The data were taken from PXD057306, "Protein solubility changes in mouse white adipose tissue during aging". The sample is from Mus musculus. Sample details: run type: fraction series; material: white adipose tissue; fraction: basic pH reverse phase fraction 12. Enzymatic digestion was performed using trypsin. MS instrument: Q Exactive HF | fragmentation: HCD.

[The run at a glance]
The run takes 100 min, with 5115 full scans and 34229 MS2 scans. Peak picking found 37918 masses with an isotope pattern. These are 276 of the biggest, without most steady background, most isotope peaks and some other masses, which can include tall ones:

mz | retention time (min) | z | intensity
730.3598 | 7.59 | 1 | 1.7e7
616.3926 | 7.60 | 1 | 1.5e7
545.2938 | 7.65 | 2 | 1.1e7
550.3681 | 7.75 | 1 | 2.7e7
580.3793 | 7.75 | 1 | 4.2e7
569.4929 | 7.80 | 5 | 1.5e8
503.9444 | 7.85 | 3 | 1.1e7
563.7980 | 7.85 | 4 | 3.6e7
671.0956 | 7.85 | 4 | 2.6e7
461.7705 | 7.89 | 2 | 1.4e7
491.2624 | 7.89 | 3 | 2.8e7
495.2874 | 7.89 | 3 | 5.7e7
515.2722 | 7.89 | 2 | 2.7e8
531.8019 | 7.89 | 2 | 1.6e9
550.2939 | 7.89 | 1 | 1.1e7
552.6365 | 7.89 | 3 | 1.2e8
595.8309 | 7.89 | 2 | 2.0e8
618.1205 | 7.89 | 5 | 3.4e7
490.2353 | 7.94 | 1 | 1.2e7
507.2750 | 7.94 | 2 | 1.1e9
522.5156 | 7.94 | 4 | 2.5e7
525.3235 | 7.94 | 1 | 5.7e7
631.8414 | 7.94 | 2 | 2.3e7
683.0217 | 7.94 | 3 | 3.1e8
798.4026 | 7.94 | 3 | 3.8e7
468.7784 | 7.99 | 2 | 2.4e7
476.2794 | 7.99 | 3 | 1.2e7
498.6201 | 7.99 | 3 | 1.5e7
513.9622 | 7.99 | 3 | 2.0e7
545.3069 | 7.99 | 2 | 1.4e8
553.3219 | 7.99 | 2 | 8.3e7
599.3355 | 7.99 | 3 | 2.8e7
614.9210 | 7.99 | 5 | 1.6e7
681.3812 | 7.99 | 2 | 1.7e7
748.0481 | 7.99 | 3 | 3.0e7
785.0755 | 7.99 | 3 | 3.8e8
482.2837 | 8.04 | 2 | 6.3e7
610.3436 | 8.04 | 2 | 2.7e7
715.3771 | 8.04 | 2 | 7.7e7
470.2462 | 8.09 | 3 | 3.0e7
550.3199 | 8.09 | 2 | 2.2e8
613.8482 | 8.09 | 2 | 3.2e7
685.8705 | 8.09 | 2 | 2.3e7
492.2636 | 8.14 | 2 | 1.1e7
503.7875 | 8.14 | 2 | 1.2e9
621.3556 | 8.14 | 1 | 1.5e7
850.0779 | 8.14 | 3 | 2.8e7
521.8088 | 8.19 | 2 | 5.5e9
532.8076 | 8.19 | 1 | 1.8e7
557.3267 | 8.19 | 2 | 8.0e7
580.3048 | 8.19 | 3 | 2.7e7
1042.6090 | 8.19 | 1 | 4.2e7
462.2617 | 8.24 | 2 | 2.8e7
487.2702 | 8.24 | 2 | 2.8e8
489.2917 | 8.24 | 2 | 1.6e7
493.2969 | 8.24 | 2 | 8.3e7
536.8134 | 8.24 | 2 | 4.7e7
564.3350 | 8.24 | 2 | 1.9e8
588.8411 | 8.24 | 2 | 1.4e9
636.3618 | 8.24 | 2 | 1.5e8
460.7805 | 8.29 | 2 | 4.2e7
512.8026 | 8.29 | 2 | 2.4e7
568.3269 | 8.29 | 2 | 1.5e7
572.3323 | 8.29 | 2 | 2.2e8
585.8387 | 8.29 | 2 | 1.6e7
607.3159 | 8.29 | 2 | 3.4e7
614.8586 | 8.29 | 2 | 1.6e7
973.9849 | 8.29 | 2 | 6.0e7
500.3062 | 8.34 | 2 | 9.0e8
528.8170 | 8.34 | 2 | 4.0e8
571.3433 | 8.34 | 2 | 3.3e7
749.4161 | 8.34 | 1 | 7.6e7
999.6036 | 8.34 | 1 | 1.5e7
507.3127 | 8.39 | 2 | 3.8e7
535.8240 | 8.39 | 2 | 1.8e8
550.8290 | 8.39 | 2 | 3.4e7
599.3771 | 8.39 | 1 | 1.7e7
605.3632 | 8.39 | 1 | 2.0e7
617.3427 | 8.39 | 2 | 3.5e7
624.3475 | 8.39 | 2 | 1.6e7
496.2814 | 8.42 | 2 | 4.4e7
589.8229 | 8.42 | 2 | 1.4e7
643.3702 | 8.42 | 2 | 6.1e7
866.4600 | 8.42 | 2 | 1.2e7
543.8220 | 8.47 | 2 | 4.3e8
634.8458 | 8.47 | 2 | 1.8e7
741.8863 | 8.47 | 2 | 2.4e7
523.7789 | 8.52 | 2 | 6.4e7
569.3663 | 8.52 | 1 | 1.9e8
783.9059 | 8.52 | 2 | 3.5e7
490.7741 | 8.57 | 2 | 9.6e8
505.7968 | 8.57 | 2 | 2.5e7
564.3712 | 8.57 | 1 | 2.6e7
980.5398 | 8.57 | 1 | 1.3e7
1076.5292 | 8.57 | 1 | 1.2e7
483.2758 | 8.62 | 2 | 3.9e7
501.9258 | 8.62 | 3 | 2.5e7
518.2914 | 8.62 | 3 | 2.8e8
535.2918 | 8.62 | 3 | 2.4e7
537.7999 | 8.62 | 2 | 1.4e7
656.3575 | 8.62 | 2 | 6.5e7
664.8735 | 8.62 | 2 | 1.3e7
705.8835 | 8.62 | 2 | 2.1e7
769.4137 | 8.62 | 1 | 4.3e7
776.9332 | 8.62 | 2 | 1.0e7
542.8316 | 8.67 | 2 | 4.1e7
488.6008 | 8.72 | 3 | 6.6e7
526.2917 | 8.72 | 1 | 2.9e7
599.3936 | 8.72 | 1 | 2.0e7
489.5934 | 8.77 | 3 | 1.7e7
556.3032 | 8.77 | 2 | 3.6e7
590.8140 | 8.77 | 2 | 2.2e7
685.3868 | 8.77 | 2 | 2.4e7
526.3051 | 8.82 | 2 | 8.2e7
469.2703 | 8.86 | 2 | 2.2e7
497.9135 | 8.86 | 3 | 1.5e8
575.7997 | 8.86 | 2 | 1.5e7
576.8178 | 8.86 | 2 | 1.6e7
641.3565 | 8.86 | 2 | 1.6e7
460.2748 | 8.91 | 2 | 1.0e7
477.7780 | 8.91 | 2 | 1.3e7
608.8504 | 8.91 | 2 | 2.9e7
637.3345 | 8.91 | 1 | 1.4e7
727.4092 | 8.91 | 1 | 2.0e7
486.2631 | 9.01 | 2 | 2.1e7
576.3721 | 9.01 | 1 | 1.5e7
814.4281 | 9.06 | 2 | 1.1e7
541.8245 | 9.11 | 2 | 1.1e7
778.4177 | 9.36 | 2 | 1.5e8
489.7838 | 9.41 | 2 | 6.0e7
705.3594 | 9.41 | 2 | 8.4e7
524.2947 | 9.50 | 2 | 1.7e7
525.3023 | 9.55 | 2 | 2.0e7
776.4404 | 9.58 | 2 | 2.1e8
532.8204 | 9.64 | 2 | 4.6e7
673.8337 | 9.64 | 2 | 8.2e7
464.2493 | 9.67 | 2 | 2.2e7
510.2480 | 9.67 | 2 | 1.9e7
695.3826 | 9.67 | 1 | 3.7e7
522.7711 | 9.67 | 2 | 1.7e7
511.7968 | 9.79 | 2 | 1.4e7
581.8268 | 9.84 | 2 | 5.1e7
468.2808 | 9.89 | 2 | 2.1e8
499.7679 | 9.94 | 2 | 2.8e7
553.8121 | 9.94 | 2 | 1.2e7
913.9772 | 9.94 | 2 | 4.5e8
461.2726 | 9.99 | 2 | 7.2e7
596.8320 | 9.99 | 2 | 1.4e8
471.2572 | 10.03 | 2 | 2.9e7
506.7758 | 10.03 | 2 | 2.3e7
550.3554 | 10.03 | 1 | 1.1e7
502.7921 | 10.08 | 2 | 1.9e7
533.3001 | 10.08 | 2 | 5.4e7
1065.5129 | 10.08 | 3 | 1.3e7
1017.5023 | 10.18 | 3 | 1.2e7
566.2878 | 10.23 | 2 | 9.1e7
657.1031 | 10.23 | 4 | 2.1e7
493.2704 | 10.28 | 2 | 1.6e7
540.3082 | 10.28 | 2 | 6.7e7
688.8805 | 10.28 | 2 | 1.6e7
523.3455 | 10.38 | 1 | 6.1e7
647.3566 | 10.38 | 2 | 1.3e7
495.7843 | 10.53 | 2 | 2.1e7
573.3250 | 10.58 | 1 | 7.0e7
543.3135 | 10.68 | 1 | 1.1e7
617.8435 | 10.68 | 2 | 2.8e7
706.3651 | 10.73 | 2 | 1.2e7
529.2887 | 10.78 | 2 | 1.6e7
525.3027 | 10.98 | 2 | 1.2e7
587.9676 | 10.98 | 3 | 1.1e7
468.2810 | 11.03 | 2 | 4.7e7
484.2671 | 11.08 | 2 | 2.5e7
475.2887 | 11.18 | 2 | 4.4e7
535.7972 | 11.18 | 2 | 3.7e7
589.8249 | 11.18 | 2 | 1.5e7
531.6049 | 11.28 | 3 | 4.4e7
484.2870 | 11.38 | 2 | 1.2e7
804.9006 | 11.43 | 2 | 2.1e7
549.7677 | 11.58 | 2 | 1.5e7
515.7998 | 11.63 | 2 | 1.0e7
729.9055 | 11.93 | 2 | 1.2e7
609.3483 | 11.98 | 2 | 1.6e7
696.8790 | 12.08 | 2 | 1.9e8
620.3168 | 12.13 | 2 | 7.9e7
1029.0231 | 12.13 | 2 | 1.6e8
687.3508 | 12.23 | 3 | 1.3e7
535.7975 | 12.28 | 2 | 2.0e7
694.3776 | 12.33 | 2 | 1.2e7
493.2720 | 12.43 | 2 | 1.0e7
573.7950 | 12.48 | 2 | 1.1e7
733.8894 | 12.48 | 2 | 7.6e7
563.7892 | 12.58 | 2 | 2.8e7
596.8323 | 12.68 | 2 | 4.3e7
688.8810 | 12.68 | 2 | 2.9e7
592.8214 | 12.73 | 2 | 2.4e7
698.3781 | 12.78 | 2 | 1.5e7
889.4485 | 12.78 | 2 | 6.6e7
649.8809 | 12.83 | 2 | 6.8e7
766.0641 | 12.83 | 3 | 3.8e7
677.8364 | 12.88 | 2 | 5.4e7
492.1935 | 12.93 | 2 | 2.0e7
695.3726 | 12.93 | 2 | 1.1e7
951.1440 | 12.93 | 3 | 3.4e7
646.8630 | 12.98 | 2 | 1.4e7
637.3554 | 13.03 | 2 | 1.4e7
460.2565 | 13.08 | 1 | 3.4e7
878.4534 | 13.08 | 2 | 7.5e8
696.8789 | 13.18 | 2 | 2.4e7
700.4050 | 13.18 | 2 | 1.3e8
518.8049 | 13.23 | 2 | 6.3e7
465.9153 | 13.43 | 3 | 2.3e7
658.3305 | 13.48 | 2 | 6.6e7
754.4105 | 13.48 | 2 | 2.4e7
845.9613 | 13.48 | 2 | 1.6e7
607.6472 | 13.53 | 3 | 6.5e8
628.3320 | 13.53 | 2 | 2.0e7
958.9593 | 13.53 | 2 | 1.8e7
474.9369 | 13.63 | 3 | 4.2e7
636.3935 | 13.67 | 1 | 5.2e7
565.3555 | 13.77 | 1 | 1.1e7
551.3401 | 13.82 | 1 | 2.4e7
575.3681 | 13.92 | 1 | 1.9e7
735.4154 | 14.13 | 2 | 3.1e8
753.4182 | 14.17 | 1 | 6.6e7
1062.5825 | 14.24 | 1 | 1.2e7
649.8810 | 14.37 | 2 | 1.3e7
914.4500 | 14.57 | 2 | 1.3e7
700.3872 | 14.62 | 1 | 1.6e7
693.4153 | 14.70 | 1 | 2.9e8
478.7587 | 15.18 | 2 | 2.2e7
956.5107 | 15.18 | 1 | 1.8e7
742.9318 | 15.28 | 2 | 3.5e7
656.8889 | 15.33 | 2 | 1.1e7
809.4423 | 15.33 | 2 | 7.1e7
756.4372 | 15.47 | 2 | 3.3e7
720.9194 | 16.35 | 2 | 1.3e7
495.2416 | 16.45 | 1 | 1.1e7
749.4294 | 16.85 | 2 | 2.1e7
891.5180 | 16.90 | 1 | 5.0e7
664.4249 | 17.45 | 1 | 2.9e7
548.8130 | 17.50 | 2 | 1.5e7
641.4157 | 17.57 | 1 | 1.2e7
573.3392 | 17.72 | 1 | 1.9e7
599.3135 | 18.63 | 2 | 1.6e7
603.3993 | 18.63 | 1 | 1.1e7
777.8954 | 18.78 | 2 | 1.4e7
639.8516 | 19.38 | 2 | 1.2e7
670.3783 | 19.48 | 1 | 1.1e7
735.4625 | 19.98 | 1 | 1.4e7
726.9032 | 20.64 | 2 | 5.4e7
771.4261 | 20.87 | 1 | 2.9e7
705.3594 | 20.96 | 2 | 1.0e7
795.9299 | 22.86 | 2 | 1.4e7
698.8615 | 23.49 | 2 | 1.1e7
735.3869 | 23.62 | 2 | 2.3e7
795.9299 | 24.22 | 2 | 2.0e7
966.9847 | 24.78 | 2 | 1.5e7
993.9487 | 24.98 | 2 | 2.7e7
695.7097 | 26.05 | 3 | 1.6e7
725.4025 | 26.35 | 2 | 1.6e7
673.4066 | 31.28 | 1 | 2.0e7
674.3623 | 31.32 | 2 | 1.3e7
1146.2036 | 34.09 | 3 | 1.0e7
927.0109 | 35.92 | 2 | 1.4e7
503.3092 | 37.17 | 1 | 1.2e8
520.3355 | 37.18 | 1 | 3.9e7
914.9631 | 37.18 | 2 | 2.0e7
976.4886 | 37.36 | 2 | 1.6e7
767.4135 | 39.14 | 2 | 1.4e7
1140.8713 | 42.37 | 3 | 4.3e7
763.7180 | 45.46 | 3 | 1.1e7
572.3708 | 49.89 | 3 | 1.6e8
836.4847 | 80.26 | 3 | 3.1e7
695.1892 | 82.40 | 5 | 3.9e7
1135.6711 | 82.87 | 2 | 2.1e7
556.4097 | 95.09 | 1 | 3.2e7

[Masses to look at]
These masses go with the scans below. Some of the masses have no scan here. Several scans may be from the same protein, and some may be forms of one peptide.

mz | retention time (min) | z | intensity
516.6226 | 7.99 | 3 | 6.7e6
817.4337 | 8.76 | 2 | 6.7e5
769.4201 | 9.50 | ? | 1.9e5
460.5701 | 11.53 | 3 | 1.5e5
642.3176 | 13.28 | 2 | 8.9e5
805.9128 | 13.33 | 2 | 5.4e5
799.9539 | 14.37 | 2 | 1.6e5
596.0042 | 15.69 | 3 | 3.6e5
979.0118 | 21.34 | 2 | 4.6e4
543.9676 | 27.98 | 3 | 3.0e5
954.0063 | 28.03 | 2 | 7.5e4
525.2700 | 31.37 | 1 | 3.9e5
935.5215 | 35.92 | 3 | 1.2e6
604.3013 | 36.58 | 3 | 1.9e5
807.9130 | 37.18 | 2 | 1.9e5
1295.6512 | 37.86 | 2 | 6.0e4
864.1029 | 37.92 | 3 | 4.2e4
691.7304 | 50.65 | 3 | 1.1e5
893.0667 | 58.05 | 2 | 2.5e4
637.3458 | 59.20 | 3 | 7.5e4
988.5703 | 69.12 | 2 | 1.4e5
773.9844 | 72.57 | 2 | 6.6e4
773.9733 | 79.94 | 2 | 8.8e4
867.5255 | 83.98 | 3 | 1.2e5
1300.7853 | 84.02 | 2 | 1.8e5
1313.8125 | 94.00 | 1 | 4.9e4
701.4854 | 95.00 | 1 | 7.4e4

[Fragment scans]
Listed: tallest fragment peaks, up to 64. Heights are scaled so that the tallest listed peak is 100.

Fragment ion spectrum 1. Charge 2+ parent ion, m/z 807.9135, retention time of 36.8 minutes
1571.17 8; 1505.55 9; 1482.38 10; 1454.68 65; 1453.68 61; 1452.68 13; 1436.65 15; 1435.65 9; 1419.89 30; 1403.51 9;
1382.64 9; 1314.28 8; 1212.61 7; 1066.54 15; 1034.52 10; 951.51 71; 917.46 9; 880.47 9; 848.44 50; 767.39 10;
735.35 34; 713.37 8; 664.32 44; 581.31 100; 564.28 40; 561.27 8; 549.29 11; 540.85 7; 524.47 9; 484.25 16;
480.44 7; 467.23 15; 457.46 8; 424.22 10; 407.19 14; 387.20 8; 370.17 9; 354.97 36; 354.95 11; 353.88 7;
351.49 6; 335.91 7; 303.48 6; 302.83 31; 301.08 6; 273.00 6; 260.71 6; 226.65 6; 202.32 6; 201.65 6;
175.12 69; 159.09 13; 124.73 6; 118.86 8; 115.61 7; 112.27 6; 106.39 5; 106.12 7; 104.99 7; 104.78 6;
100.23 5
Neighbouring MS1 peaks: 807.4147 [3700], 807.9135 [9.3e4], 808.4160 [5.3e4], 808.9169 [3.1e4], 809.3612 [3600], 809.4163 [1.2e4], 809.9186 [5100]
Annotation: y1 175.12; y3 387.20; y4 484.25; y5 581.31; y6 767.39; y7 880.47; y8 951.51; y9 1066.54; b2 549.29; b3 664.32; b4 735.35; b5 848.44; b6 1034.52; y3-NH3 370.17; y4-NH3 467.23; y5-NH3 564.28; int(PPPD) 407.19; imm W 159.09
Suggested sequence: [TMTpro]-EDDALWPPPDR
Assignment confidence: 99%
Next best: none
Protein: Protein mago nashi homolog 2 (Magohb, Q9CQL1) (or a close relative)

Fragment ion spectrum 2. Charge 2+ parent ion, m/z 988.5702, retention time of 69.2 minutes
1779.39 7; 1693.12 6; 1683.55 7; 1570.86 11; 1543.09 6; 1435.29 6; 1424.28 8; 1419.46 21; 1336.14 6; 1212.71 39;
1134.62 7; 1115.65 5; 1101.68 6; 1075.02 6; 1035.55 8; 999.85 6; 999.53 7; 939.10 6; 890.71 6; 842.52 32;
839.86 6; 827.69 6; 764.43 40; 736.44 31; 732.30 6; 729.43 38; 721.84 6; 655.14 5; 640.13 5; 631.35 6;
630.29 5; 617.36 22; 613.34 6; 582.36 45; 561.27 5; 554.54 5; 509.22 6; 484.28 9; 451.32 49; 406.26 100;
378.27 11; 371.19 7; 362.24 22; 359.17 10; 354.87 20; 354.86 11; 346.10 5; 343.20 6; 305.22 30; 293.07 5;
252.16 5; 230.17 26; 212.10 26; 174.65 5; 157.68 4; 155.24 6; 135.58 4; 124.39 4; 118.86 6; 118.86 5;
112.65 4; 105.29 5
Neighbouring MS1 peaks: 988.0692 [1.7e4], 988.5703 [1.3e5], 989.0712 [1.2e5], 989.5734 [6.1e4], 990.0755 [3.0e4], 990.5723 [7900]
Annotation: y1 451.32; y2 582.36; y3 729.43; y4 842.52; y7 1115.65; y8 1212.71; y11 1570.86; b1 406.26; b3 617.36; b4 764.43; b7 1035.55; b8 1134.62; a1 378.27; a4 736.44; int(PN) 212.10; int(PNF) 359.17; int(PSSV) 371.19; int(PSSVL) 484.28; int(PNFPSS) 630.29; int(PSSVLF) 631.35; whole tag 305.22
Suggested sequence: [TMTpro]-TPNFPSSVLFMK[TMTpro]
Assignment confidence: 99%
Next best: none
Protein: Myoferlin (Myof, Q69ZN7)

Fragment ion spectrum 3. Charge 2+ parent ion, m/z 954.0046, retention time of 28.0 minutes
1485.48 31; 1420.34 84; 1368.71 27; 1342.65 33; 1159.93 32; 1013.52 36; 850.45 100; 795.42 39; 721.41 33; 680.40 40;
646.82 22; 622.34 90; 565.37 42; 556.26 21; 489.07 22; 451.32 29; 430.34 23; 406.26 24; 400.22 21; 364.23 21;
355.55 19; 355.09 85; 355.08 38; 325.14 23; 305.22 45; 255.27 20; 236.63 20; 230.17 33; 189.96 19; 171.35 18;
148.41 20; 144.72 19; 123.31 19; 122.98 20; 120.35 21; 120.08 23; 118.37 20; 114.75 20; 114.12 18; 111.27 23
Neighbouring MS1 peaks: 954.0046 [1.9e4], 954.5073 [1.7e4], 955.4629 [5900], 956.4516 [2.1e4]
Annotation: y1 451.32; y2 565.37; y3 680.40; y4 795.42; b1 406.26; b3 622.34; b4 721.41; b5 850.45; b6 1013.52; b9 1342.65; whole tag 305.22
Suggested sequence: [TMTpro]-TESVEYVDDNK[TMTpro]
Assignment confidence: 99%
Next best: none
Protein: Phosphatidylcholine-sterol acyltransferase (Lcat, P16301)

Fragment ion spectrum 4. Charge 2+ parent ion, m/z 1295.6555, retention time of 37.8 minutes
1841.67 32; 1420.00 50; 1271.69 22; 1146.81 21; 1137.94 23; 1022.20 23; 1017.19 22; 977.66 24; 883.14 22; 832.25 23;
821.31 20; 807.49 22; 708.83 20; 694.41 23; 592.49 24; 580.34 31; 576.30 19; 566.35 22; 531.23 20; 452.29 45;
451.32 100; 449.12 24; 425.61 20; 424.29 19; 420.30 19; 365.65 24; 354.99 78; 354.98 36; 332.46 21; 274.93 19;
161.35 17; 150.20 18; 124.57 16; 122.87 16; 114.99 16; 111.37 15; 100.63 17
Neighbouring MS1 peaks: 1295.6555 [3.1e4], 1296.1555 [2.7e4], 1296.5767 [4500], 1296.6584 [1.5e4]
Annotation: y1 451.32; y2 566.35; y3 694.41; y4 807.49; b1 452.29; b2 580.34; a1 424.29
Suggested sequence: [TMTpro]-FQSEEQQQTEDELQDK[TMTpro]
Assignment confidence: 90%
Next best: none
Protein: Beta-casein (CSN2, P02666, Bos taurus), a common contaminant

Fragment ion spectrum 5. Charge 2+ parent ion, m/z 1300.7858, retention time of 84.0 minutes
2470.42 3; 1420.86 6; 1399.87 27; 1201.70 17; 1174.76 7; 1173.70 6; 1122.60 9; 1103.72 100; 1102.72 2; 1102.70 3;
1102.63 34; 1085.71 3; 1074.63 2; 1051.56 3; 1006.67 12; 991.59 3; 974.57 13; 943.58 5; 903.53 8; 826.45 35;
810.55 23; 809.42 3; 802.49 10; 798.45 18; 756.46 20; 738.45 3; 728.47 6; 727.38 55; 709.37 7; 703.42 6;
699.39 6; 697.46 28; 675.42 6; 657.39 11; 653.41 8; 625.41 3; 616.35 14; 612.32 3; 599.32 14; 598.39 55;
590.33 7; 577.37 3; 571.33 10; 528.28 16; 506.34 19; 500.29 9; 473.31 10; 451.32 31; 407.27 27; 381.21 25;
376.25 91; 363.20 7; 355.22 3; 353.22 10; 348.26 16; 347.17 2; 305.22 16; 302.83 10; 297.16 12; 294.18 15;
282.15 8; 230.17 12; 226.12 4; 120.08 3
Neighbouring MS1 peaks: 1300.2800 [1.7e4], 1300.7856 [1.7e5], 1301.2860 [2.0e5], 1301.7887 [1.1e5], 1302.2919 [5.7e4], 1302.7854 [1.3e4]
Annotation: y1 451.32; y2 598.39; y3 697.46; y4 810.55; y6 1006.67; y7 1103.72; y8 1174.76; y10 1399.87; b1 376.25; b2 473.31; b4 657.39; b5 756.46; b6 903.53; b7 974.57; b8 1102.63; b9 1201.70; b5-H2O 738.45; a1 348.26; a5 728.47; a8 1074.63; a9 1173.70; int(PQ) 226.12; int(PPS) 282.15; int(PPV) 294.18; int(PQA) 297.16; int(FAQ) 347.17; int(PPSV) 381.21; int(PPVL) 407.27; int(PPVLV) 506.34; int(PPSVF) 528.28; int(PQAPPV) 590.33; int(PPSVFA) 599.32; int(PPVLVF) 653.41; imm F 120.08; whole tag 305.22
Suggested sequence: [TMTpro]-APPSVFAQVPQAPPVLVFK[TMTpro]
Assignment confidence: 99%
Next best: none
Protein: Aspartate aminotransferase, cytoplasmic (Got1, P05201)

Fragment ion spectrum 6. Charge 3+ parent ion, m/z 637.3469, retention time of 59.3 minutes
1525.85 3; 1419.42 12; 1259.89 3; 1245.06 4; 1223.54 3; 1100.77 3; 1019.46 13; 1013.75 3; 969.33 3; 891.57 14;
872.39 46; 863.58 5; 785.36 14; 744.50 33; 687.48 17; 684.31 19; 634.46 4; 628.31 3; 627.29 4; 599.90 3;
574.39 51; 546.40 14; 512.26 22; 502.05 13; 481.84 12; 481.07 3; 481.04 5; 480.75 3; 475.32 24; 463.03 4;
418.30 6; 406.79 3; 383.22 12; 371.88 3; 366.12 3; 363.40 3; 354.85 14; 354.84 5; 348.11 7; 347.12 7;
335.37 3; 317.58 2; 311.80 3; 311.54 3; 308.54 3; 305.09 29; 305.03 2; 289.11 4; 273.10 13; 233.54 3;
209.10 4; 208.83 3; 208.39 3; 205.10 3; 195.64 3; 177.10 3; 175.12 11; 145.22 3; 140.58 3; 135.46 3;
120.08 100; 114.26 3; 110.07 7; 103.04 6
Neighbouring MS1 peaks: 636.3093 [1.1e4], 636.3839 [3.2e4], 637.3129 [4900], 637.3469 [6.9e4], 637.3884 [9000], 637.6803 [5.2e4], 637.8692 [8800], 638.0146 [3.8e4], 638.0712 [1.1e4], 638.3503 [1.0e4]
Annotation: y1 175.12; y3 383.22; y4 512.26; y5 627.29; y6 684.31; y7 785.36; y8 872.39; y9 1019.46; y11 1223.54; b1 418.30; b2 475.32; b3 574.39; b4 687.48; b5 744.50; b6 891.57; a3 546.40; a6 863.58; int(GF-CO) 177.10; int(GF) 205.10; int(HA) 209.10; imm H 110.07; imm F 120.08
Suggested sequence: [TMTpro]-LGVLGFFSTGDEHAR
Assignment confidence: 99%
Next best: none
Protein: Carboxylic ester hydrolase (Ces2g, E9PV38)

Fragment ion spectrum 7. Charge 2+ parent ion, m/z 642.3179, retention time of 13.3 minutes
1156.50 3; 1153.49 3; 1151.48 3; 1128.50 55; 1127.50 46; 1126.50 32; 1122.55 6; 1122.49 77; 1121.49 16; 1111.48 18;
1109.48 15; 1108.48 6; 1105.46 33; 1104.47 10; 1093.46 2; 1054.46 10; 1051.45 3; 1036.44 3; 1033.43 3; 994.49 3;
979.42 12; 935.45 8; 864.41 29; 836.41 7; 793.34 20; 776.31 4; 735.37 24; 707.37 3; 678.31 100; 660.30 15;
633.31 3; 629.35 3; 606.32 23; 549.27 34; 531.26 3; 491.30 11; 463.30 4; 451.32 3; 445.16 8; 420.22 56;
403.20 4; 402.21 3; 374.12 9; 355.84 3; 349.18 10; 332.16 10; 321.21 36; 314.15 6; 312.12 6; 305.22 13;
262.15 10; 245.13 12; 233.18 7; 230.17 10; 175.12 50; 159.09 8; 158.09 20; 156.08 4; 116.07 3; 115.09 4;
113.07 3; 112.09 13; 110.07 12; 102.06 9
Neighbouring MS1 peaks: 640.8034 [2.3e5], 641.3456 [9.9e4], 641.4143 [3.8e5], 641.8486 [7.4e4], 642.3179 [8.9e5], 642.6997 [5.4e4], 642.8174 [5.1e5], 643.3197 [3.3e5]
Annotation: y1 175.12; y2 262.15; y3 349.18; y4 420.22; y5 549.27; y6 678.31; y7 793.34; b1 491.30; b2 606.32; b3 735.37; b4 864.41; b5 935.45; y1-NH3 158.09; y2-NH3 245.13; y3-NH3 332.16; y4-H2O 402.21; y4-NH3 403.20; y5-H2O 531.26; y6-H2O 660.30; y7-NH3 776.31; a1 463.30; a3 707.37; a4 836.41; prec-H2O(2+) 633.31; int(DEE) 374.12; int(DEEA) 445.16; imm E 102.06; imm R-NH3 112.09; imm W 159.09; whole tag 305.22
Suggested sequence: [TMTpro]-WDEEASSR
Assignment confidence: 99%
Next best: none
Protein: 1-phosphatidylinositol 4,5-bisphosphate phosphodiesterase beta-3 (Plcb3, P51432)

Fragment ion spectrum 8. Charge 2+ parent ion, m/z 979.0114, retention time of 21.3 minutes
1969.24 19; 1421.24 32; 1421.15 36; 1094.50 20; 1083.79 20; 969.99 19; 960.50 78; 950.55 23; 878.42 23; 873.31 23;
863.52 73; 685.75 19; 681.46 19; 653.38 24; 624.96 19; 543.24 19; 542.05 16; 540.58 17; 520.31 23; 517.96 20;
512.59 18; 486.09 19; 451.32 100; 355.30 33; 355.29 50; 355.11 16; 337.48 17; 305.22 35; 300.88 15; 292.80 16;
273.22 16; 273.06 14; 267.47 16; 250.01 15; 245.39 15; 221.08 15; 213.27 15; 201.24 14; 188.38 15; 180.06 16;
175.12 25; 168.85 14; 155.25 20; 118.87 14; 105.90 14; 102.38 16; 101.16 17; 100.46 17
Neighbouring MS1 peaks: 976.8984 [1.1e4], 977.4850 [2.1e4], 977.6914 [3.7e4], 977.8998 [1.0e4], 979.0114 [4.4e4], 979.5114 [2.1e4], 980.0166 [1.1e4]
Annotation: y1 451.32; y3 653.38; y5 863.52; y6 950.55; b2 520.31; b6 878.42; b8 1094.50; whole tag 305.22
Suggested sequence: [TMTpro]-SQGGEDESPLSDK[TMTpro]
Assignment confidence: 99%
Next best: none
Protein: Repressor of RNA polymerase III transcription MAF1 homolog (Maf1, Q9D0U6)

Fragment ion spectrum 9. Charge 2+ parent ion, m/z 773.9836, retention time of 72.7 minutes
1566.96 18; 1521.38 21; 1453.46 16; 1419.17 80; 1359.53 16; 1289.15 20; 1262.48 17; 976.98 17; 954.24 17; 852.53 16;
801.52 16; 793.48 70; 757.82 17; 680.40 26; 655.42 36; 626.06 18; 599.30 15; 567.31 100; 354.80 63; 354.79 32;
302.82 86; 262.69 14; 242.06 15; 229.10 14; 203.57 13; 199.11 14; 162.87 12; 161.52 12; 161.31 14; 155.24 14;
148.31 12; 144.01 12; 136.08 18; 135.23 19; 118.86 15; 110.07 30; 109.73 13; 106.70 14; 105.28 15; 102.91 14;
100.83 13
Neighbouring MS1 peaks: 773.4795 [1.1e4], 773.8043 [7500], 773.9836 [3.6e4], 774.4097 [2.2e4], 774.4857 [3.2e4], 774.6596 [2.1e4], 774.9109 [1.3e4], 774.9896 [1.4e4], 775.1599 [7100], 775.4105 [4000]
Annotation: y3 655.42; b2 567.31; b3 680.40; b4 793.48
Suggested sequence: [TMTpro]-FDIIVFGK[TMTpro]
Assignment confidence: 90%
Next best: none
Protein: P2X purinoceptor (P2rx4, Q9Z257)

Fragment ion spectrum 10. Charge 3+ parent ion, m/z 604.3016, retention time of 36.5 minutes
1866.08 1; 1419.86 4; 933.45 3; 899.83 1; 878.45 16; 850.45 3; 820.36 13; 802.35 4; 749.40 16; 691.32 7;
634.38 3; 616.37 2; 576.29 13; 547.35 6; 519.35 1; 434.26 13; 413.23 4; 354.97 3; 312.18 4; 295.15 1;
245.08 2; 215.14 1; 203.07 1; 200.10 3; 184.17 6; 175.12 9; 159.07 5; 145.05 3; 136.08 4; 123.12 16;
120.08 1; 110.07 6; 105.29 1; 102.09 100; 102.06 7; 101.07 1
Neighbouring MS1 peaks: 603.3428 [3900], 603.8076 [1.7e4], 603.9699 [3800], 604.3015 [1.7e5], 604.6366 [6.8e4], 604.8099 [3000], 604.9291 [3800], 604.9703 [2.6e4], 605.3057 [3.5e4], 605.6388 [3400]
Annotation: y1 175.12; y2 312.18; y3 413.23; y4 576.29; y5 691.32; y6 820.36; y7 933.45; b1 434.26; b2 547.35; b3 634.38; b4 749.40; b5 878.45; y2-NH3 295.15; y6-H2O 802.35; b3-H2O 616.37; a2 519.35; a5 850.45; int(SD) 203.07; int(DE) 245.08; imm E 102.06; imm H 110.07; imm Y 136.08
Suggested sequence: [TMTpro]-ELSDEIEDYTHR
Assignment confidence: 99%
Next best: none
Protein: Protein SCAI (Scai, Q8C8N2)

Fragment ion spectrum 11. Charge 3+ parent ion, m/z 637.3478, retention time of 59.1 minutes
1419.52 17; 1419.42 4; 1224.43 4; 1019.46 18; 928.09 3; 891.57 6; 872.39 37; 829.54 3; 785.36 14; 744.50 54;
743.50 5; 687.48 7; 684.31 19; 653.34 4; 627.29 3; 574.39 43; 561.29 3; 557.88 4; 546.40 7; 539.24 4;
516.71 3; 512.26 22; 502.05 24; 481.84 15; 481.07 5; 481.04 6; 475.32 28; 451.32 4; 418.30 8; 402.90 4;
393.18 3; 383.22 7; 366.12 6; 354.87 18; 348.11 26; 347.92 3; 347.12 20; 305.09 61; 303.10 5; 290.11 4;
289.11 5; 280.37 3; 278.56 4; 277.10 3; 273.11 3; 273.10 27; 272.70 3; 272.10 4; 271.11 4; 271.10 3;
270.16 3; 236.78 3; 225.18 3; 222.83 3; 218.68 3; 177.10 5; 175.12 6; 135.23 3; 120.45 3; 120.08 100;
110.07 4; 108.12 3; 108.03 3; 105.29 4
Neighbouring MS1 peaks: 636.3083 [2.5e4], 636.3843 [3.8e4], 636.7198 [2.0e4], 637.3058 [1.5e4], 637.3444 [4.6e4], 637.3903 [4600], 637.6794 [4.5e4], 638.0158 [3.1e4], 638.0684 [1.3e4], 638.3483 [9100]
Same precursor as scan 6 and at about the same time. The peaks in common include scan 6's y1, y3, y4, y5, y6, y7, y8 and y9.
Annotation: y1 175.12; y3 383.22; y4 512.26; y5 627.29; y6 684.31; y7 785.36; y7(2+) 393.18; y8 872.39; y9 1019.46; b1 418.30; b2 475.32; b3 574.39; b4 687.48; b5 744.50; b6 891.57; a3 546.40; imm H 110.07; imm F 120.08
Suggested sequence: [TMTpro]-LGVLGFFSTGDEHAR
Assignment confidence: 99%
Next best: none
Protein: Carboxylic ester hydrolase (Ces2g, E9PV38)

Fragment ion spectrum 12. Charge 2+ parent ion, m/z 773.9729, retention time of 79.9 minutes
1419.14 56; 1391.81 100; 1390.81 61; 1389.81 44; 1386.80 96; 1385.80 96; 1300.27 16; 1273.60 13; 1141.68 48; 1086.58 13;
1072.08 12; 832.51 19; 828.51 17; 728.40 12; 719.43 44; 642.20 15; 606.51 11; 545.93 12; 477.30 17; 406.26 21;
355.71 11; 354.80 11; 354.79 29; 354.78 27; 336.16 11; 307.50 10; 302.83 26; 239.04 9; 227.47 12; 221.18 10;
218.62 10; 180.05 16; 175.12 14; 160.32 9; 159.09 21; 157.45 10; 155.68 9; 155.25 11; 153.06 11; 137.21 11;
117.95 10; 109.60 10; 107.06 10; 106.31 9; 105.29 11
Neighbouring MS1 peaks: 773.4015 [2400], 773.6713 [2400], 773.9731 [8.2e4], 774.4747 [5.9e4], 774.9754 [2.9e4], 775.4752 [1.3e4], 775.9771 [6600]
Annotation: y1 175.12; y7 828.51; y10 1141.68; b1 406.26; b2 477.30; b4 719.43; b5 832.51; imm W 159.09
Suggested sequence: [TMTpro]-TAIEILAWGLR
Assignment confidence: 98%
Next best: none
Protein: Myoferlin (Myof, Q69ZN7) (or a close relative)

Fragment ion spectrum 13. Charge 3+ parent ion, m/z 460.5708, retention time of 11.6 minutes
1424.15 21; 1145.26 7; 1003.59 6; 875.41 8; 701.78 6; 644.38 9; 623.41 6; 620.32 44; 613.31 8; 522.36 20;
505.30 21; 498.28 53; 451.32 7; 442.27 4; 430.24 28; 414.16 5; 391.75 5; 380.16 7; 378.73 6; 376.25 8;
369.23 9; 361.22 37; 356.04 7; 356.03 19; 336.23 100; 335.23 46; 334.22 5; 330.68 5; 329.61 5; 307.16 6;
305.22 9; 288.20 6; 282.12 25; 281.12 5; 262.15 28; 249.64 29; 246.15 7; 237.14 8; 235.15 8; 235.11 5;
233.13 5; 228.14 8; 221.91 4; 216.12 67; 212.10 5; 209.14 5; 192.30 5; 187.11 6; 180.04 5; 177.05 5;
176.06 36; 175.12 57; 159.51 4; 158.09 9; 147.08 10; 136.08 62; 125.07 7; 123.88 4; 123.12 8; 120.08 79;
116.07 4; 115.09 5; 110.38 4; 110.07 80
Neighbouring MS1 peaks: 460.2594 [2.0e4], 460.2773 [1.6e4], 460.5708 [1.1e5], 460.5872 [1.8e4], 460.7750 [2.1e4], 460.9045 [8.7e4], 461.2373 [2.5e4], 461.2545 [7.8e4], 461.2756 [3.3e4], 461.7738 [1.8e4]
Annotation: y1 175.12; y2 262.15; y3 361.22; y4 498.28; y4(2+) 249.64; y5 613.31; y5(2+) 307.16; y7 875.41; b1 376.25; b2 505.30; b3 620.32; y1-NH3 158.09; int(VS) 187.11; int(HV-CO) 209.14; int(HV) 237.14; imm H 110.07; imm F 120.08; whole tag 305.22
Suggested sequence: [TMTpro]-AEDFDHVSR
Assignment confidence: 99%
Next best: none
Protein: OTU domain-containing protein 4 (Otud4, B2RRE7)

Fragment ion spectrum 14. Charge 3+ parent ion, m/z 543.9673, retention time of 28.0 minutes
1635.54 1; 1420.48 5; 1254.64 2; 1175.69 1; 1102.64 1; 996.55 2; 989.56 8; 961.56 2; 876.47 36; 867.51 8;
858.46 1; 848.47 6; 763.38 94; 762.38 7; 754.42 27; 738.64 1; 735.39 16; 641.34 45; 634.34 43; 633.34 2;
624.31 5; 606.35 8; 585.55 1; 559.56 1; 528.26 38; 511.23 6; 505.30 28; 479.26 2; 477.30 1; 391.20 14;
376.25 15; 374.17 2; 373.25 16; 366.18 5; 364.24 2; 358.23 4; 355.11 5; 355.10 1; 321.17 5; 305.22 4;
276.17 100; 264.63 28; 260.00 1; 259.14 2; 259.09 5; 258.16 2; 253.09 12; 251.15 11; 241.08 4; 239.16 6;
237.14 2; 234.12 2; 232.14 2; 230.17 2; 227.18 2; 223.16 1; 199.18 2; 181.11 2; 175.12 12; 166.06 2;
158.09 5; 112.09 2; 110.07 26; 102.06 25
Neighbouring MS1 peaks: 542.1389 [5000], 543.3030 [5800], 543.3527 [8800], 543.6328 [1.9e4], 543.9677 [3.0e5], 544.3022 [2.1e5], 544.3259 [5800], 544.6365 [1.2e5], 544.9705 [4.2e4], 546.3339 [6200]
Annotation: y1 175.12; y2 276.17; y3 391.20; y4 528.26; y4(2+) 264.63; y5 641.34; y5(2+) 321.17; y6 754.42; y7 867.51; y8 996.55; y10 1254.64; b1 376.25; b2 505.30; b3 634.34; b4 763.38; b5 876.47; b6 989.56; b7 1102.64; y1-NH3 158.09; y2-H2O 258.16; y2-NH3 259.14; y3-NH3 374.17; y4-NH3 511.23; y5-NH3 624.31; b5-H2O 858.46; a2 477.30; a3 606.35; a4 735.39; a5 848.47; a6 961.56; int(LL-CO) 199.18; int(LH-CO) 223.16; int(LL) 227.18; int(EE-H2O) 241.08; int(LH) 251.15; int(HD) 253.09; int(EE) 259.09; int(LLH) 364.24; int(LHD) 366.18; int(LLHD) 479.26; imm E 102.06; imm H 110.07; imm R-NH3 112.09; whole tag 305.22
Suggested sequence: [TMTpro]-AEEELLLHDTR
Assignment confidence: 99%
Next best: none
Protein: Protein phosphatase 1 regulatory subunit 12C (Ppp1r12c, Q3UMT1)

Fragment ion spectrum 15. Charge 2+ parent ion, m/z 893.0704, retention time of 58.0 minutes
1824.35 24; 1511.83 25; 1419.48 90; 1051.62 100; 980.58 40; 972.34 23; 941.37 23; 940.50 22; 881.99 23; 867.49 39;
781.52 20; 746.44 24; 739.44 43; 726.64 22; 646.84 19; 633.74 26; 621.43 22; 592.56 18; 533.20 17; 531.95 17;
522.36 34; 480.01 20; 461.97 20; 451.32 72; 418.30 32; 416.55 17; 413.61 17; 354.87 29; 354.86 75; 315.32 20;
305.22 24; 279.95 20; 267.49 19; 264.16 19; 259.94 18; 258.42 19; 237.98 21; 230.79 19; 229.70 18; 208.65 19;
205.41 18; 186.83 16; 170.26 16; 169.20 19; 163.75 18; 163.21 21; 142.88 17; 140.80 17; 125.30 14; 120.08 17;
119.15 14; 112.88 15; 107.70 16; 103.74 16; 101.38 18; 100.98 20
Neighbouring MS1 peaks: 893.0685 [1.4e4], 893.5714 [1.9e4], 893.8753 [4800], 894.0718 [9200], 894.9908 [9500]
Annotation: y1 451.32; y2 522.36; y3 621.43; b1 418.30; b4 739.44; b5 867.49; b6 980.58; b7 1051.62; whole tag 305.22
Suggested sequence: [TMTpro]-IGTYQLAIVAK[TMTpro]
Assignment confidence: 99%
Next best: none
Protein: Methylthioribose-1-phosphate isomerase (Mri1, Q9CQT1)

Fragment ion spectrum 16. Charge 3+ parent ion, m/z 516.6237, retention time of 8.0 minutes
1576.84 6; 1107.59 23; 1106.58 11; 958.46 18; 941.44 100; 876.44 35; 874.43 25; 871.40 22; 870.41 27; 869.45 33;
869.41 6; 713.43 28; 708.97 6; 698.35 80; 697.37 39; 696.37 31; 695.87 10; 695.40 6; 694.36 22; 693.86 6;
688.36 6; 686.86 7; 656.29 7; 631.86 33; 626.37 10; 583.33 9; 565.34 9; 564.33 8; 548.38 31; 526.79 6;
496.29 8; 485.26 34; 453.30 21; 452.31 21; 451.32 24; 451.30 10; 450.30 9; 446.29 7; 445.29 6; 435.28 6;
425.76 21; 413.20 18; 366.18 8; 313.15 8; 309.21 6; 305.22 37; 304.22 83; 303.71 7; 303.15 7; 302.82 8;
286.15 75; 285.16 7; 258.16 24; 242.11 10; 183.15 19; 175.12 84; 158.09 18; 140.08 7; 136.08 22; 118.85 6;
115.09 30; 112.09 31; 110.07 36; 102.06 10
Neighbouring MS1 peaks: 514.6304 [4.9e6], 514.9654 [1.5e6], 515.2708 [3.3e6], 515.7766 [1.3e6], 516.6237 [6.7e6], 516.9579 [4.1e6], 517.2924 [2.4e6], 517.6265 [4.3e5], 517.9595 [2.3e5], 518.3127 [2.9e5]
Annotation: y1 175.12; y2(2+) 304.22; y4(2+) 425.76; y6(2+) 526.79; y7(2+) 583.33; y8(2+) 631.86; b2 286.15; b4 496.29; b6 698.35; b8 941.44; y1-NH3 158.09; b3-NH3 366.18; a1 102.06; a2 258.16; int(PLSD) 413.20; int(PLSDQD) 656.29; imm R-NH3 112.09; whole tag 305.22
Suggested sequence: [Acetyl]-SRPLSDQDK[TMTpro]R
Assignment confidence: 99%
Next best: none
Protein: Glycogen phosphorylase, muscle form (Pygm, Q9WUB3)

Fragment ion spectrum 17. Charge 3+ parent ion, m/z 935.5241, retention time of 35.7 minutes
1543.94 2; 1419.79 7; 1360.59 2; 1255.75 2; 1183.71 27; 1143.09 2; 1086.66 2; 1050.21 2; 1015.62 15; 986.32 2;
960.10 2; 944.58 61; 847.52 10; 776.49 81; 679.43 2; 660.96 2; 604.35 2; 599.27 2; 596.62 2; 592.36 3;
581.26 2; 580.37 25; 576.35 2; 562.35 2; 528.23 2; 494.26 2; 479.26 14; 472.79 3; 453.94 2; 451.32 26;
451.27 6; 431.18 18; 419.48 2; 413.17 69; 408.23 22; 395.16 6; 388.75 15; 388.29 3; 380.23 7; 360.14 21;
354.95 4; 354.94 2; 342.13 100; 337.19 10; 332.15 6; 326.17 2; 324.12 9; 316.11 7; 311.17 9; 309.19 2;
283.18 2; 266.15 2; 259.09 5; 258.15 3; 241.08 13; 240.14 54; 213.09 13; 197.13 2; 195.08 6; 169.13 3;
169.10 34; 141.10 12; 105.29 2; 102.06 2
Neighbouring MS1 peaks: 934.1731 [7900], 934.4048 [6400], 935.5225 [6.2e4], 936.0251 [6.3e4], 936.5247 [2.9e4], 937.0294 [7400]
Annotation: y1 451.32; b2 259.09; b3 360.14; b4 431.18; b5 528.23; b6 599.27; y14-H2O(2+) 1015.62; b2-H2O 241.08; b3-H2O 342.13; b4-H2O 413.17; b6-H2O 581.26; a1 102.06; a3 332.15; int(APA) 240.14; int(PAP) 266.15; int(APAA) 311.17; int(PVE) 326.17; int(PAPVE) 494.26
Suggested sequence: [Acetyl]-SETAPAASSTLVPAPVEK[TMTpro]PSSK[TMTpro]
Assignment confidence: 90%
Next best: none
Protein: Histone H1t (H1-6, Q07133)

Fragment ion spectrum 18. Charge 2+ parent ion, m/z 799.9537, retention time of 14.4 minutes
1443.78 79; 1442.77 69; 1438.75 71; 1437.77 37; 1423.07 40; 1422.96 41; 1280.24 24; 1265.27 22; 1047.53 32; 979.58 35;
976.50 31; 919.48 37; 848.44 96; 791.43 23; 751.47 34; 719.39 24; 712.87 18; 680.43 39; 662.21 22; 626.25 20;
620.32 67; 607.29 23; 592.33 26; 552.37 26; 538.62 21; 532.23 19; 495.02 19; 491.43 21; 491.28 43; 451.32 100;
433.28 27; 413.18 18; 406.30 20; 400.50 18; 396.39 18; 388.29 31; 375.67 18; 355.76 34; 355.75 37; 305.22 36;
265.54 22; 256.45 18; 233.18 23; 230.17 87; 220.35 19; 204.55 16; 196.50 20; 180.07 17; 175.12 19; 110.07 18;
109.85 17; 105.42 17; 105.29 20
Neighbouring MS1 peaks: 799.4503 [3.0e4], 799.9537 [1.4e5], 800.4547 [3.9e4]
Annotation: y1 451.32; y2 552.37; y4 680.43; y5 751.47; y7 979.58; b2 491.28; b3 620.32; b4 719.39; b5 848.44; b6 919.48; b7 976.50; b8 1047.53; a3 592.33; whole tag 305.22
Suggested sequence: [TMTpro]-GEEVEAGATK[TMTpro]
Assignment confidence: 99%
Next best: none
Protein: Inositol 1,4,5-trisphosphate-gated calcium channel ITPR3 (Itpr3, P70227)

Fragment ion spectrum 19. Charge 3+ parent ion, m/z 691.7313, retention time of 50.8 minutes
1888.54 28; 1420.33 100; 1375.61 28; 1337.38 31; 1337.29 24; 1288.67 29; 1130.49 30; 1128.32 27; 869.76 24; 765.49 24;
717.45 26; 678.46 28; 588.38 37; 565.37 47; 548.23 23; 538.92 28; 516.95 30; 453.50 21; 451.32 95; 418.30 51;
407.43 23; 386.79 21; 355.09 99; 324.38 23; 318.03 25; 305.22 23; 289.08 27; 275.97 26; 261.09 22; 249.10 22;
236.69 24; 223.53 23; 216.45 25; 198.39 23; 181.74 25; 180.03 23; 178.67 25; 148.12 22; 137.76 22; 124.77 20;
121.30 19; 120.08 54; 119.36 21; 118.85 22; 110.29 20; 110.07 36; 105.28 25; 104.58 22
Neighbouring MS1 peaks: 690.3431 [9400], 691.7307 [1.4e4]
Annotation: y1 451.32; y2 588.38; b1 418.30; b2 565.37; b3 678.46; b4 765.49; imm H 110.07; imm F 120.08; whole tag 305.22
Suggested sequence: [TMTpro]-LFLSFSGSDVQHK[TMTpro]
Assignment confidence: 99%
Next best: none
Protein: Sorting nexin-8 (Snx8, Q8CFD4)

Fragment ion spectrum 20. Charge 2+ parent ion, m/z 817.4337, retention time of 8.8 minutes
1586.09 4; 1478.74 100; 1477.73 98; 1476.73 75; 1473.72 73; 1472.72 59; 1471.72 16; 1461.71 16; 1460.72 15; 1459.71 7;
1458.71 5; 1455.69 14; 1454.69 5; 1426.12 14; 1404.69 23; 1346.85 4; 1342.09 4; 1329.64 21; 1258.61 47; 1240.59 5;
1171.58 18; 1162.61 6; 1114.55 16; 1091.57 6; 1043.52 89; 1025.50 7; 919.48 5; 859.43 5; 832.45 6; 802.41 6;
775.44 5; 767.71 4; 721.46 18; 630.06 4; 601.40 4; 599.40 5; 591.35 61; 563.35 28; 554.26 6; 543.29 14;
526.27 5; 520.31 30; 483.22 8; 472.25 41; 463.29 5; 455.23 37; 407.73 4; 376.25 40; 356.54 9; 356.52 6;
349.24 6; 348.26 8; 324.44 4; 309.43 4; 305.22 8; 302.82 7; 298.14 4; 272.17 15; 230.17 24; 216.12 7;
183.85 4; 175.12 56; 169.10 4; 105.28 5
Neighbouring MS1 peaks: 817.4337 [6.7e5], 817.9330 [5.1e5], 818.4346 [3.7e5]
Annotation: y1 175.12; y4 472.25; y5 543.29; y8 802.41; y9 859.43; y11 1043.52; y12 1114.55; y13 1171.58; y14 1258.61; b1 376.25; b2 463.29; b3 520.31; b4 591.35; b6 775.44; b7 832.45; b8 919.48; b10 1091.57; b11 1162.61; y4-NH3 455.23; y5-NH3 526.27; y11-H2O 1025.50; y14-H2O 1240.59; a1 348.26; a4 563.35; int(AP) 169.10; int(PAE) 298.14; whole tag 305.22
Suggested sequence: [TMTpro]-ASGAPSGSATAPAER
Assignment confidence: 99%
Next best: none
Protein: Isoform 2 of Negative elongation factor B (Nelfb, Q8C4Y3-3) (or a close relative)

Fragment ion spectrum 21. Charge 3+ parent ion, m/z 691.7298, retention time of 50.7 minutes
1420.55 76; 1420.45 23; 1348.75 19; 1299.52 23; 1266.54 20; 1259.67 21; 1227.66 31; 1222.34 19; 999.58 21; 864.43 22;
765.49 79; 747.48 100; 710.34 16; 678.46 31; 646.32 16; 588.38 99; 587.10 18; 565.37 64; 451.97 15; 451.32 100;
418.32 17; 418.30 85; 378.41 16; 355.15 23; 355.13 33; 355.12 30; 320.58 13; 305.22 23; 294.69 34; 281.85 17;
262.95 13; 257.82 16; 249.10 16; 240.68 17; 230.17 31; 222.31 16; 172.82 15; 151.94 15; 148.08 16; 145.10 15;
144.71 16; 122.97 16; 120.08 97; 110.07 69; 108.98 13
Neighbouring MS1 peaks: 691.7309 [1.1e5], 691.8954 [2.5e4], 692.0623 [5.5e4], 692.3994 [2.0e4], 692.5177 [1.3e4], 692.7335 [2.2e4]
Same precursor as scan 19 and at about the same time. The peaks in common include that scan's b1, b2, b3, b4, y1 and y2.
Annotation: y1 451.32; y2 588.38; y2(2+) 294.69; b1 418.30; b2 565.37; b3 678.46; b4 765.49; b6 999.58; b4-H2O 747.48; imm H 110.07; imm F 120.08; whole tag 305.22
Suggested sequence: [TMTpro]-LFLSFSGSDVQHK[TMTpro]
Assignment confidence: 99%
Next best: none
Protein: Sorting nexin-8 (Snx8, Q8CFD4)

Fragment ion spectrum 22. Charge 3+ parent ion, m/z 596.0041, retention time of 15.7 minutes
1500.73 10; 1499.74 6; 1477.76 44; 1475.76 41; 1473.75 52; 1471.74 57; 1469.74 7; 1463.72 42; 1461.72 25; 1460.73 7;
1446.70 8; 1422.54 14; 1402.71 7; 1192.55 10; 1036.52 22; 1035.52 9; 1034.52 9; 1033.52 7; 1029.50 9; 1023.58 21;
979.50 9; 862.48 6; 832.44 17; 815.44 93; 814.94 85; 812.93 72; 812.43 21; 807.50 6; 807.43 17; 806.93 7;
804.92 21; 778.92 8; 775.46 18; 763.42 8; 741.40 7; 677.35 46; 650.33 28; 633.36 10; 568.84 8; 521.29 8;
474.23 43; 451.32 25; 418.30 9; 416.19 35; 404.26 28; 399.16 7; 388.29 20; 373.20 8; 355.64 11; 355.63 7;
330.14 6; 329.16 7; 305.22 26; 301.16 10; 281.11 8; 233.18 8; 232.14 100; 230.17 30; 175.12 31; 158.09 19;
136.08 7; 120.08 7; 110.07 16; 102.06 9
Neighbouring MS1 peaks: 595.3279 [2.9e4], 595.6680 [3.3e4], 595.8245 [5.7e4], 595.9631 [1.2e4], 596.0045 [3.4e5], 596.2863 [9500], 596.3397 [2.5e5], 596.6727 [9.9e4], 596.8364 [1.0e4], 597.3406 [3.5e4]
Annotation: y1 451.32; y4 807.50; y4(2+) 404.26; y6 1023.58; y7(2+) 568.84; y8(2+) 633.36; b2 521.29; b3 650.33; b4 763.42; b6 979.50; b5-H2O 832.44; imm E 102.06; whole tag 305.22
Suggested sequence: [TMTpro]-SEELSEAERK[TMTpro]
Assignment confidence: 90%
Next best: none
Protein: Cytoglobin (Cygb, Q9CX80)

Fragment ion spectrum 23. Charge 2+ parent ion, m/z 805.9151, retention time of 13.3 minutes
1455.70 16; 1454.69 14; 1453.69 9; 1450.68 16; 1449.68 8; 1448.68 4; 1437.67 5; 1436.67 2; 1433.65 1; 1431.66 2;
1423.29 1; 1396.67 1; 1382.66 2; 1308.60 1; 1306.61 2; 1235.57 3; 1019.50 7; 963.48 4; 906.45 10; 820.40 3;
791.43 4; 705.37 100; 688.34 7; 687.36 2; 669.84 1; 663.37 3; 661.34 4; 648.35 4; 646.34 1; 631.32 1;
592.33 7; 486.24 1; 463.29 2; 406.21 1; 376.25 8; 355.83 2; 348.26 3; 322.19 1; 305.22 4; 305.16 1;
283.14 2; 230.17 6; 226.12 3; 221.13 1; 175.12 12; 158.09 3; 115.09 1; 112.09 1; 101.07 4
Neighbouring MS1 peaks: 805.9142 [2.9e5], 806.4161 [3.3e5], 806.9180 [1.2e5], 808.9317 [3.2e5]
Annotation: y1 175.12; y2 322.19; y5 648.35; y6 705.37; y7 820.40; y9 1019.50; y11 1235.57; b1 376.25; b2 463.29; b3 592.33; b4 663.37; b5 791.43; b6 906.45; b7 963.48; y1-NH3 158.09; y2-NH3 305.16; y3-NH3 406.21; y5-NH3 631.32; y6-H2O 687.36; y6-NH3 688.34; a1 348.26; int(PQ) 226.12; int(GPQ) 283.14; imm Q 101.07; imm R-NH3 112.09; whole tag 305.22
Suggested sequence: [TMTpro]-ASEAQDGPQTFR
Assignment confidence: 99%
Next best: none
Protein: Vacuolar ATPase assembly protein VMA22 (Vma22, Q8VE99)

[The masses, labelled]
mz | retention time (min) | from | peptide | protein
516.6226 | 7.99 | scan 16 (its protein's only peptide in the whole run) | [Acetyl]-SRPLSDQDK[TMTpro]R | Pygm (rests on one peptide)
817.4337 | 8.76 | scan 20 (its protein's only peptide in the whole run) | [TMTpro]-ASGAPSGSATAPAER | Nelfb (or a close relative) (rests on one peptide)
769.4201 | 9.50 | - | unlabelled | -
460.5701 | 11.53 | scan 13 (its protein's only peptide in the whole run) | [TMTpro]-AEDFDHVSR | Otud4 (rests on one peptide)
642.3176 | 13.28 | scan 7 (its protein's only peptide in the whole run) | [TMTpro]-WDEEASSR | Plcb3 (rests on one peptide)
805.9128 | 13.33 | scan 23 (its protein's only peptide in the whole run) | [TMTpro]-ASEAQDGPQTFR | Vma22 (rests on one peptide)
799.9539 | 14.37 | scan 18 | [TMTpro]-GEEVEAGATK[TMTpro] | Itpr3
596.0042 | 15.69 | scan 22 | [TMTpro]-SEELSEAERK[TMTpro] | Cygb
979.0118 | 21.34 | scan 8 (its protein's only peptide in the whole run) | [TMTpro]-SQGGEDESPLSDK[TMTpro] | Maf1 (rests on one peptide)
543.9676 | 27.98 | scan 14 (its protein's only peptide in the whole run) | [TMTpro]-AEEELLLHDTR | Ppp1r12c (rests on one peptide)
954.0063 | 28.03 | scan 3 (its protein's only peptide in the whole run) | [TMTpro]-TESVEYVDDNK[TMTpro] | Lcat (rests on one peptide)
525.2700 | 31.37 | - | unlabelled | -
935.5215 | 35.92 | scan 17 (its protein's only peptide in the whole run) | [Acetyl]-SETAPAASSTLVPAPVEK[TMTpro]PSSK[TMTpro] | H1-6 (rests on one peptide)
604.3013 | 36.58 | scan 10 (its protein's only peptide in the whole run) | [TMTpro]-ELSDEIEDYTHR | Scai (rests on one peptide)
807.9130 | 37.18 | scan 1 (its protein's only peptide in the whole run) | [TMTpro]-EDDALWPPPDR | Magohb (or a close relative) (rests on one peptide)
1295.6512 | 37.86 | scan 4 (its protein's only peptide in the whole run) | [TMTpro]-FQSEEQQQTEDELQDK[TMTpro] | CSN2 of Bos taurus, a contaminant (rests on one peptide)
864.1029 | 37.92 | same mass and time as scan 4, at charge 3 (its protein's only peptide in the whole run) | [TMTpro]-FQSEEQQQTEDELQDK[TMTpro] | CSN2 of Bos taurus, a contaminant (rests on one peptide)
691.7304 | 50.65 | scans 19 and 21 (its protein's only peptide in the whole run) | [TMTpro]-LFLSFSGSDVQHK[TMTpro] | Snx8 (rests on one peptide)
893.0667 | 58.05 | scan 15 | [TMTpro]-IGTYQLAIVAK[TMTpro] | Mri1
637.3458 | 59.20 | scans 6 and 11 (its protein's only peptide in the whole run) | [TMTpro]-LGVLGFFSTGDEHAR | Ces2g (rests on one peptide)
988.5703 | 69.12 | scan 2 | [TMTpro]-TPNFPSSVLFMK[TMTpro] | Myof
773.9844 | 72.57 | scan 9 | [TMTpro]-FDIIVFGK[TMTpro] | P2rx4
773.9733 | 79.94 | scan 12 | [TMTpro]-TAIEILAWGLR | Myof (or a close relative)
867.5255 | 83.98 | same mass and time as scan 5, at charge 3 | [TMTpro]-APPSVFAQVPQAPPVLVFK[TMTpro] | Got1
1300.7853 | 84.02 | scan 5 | [TMTpro]-APPSVFAQVPQAPPVLVFK[TMTpro] | Got1
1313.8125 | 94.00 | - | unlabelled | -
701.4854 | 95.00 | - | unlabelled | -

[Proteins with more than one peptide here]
- Scans 2 and 12: 2 peptides of Myoferlin (Myof, Q69ZN7). These scans cover residues 1291-1301 and 1336-1347 of its 2048 residues. 1 of the peptides could also come from a close relative.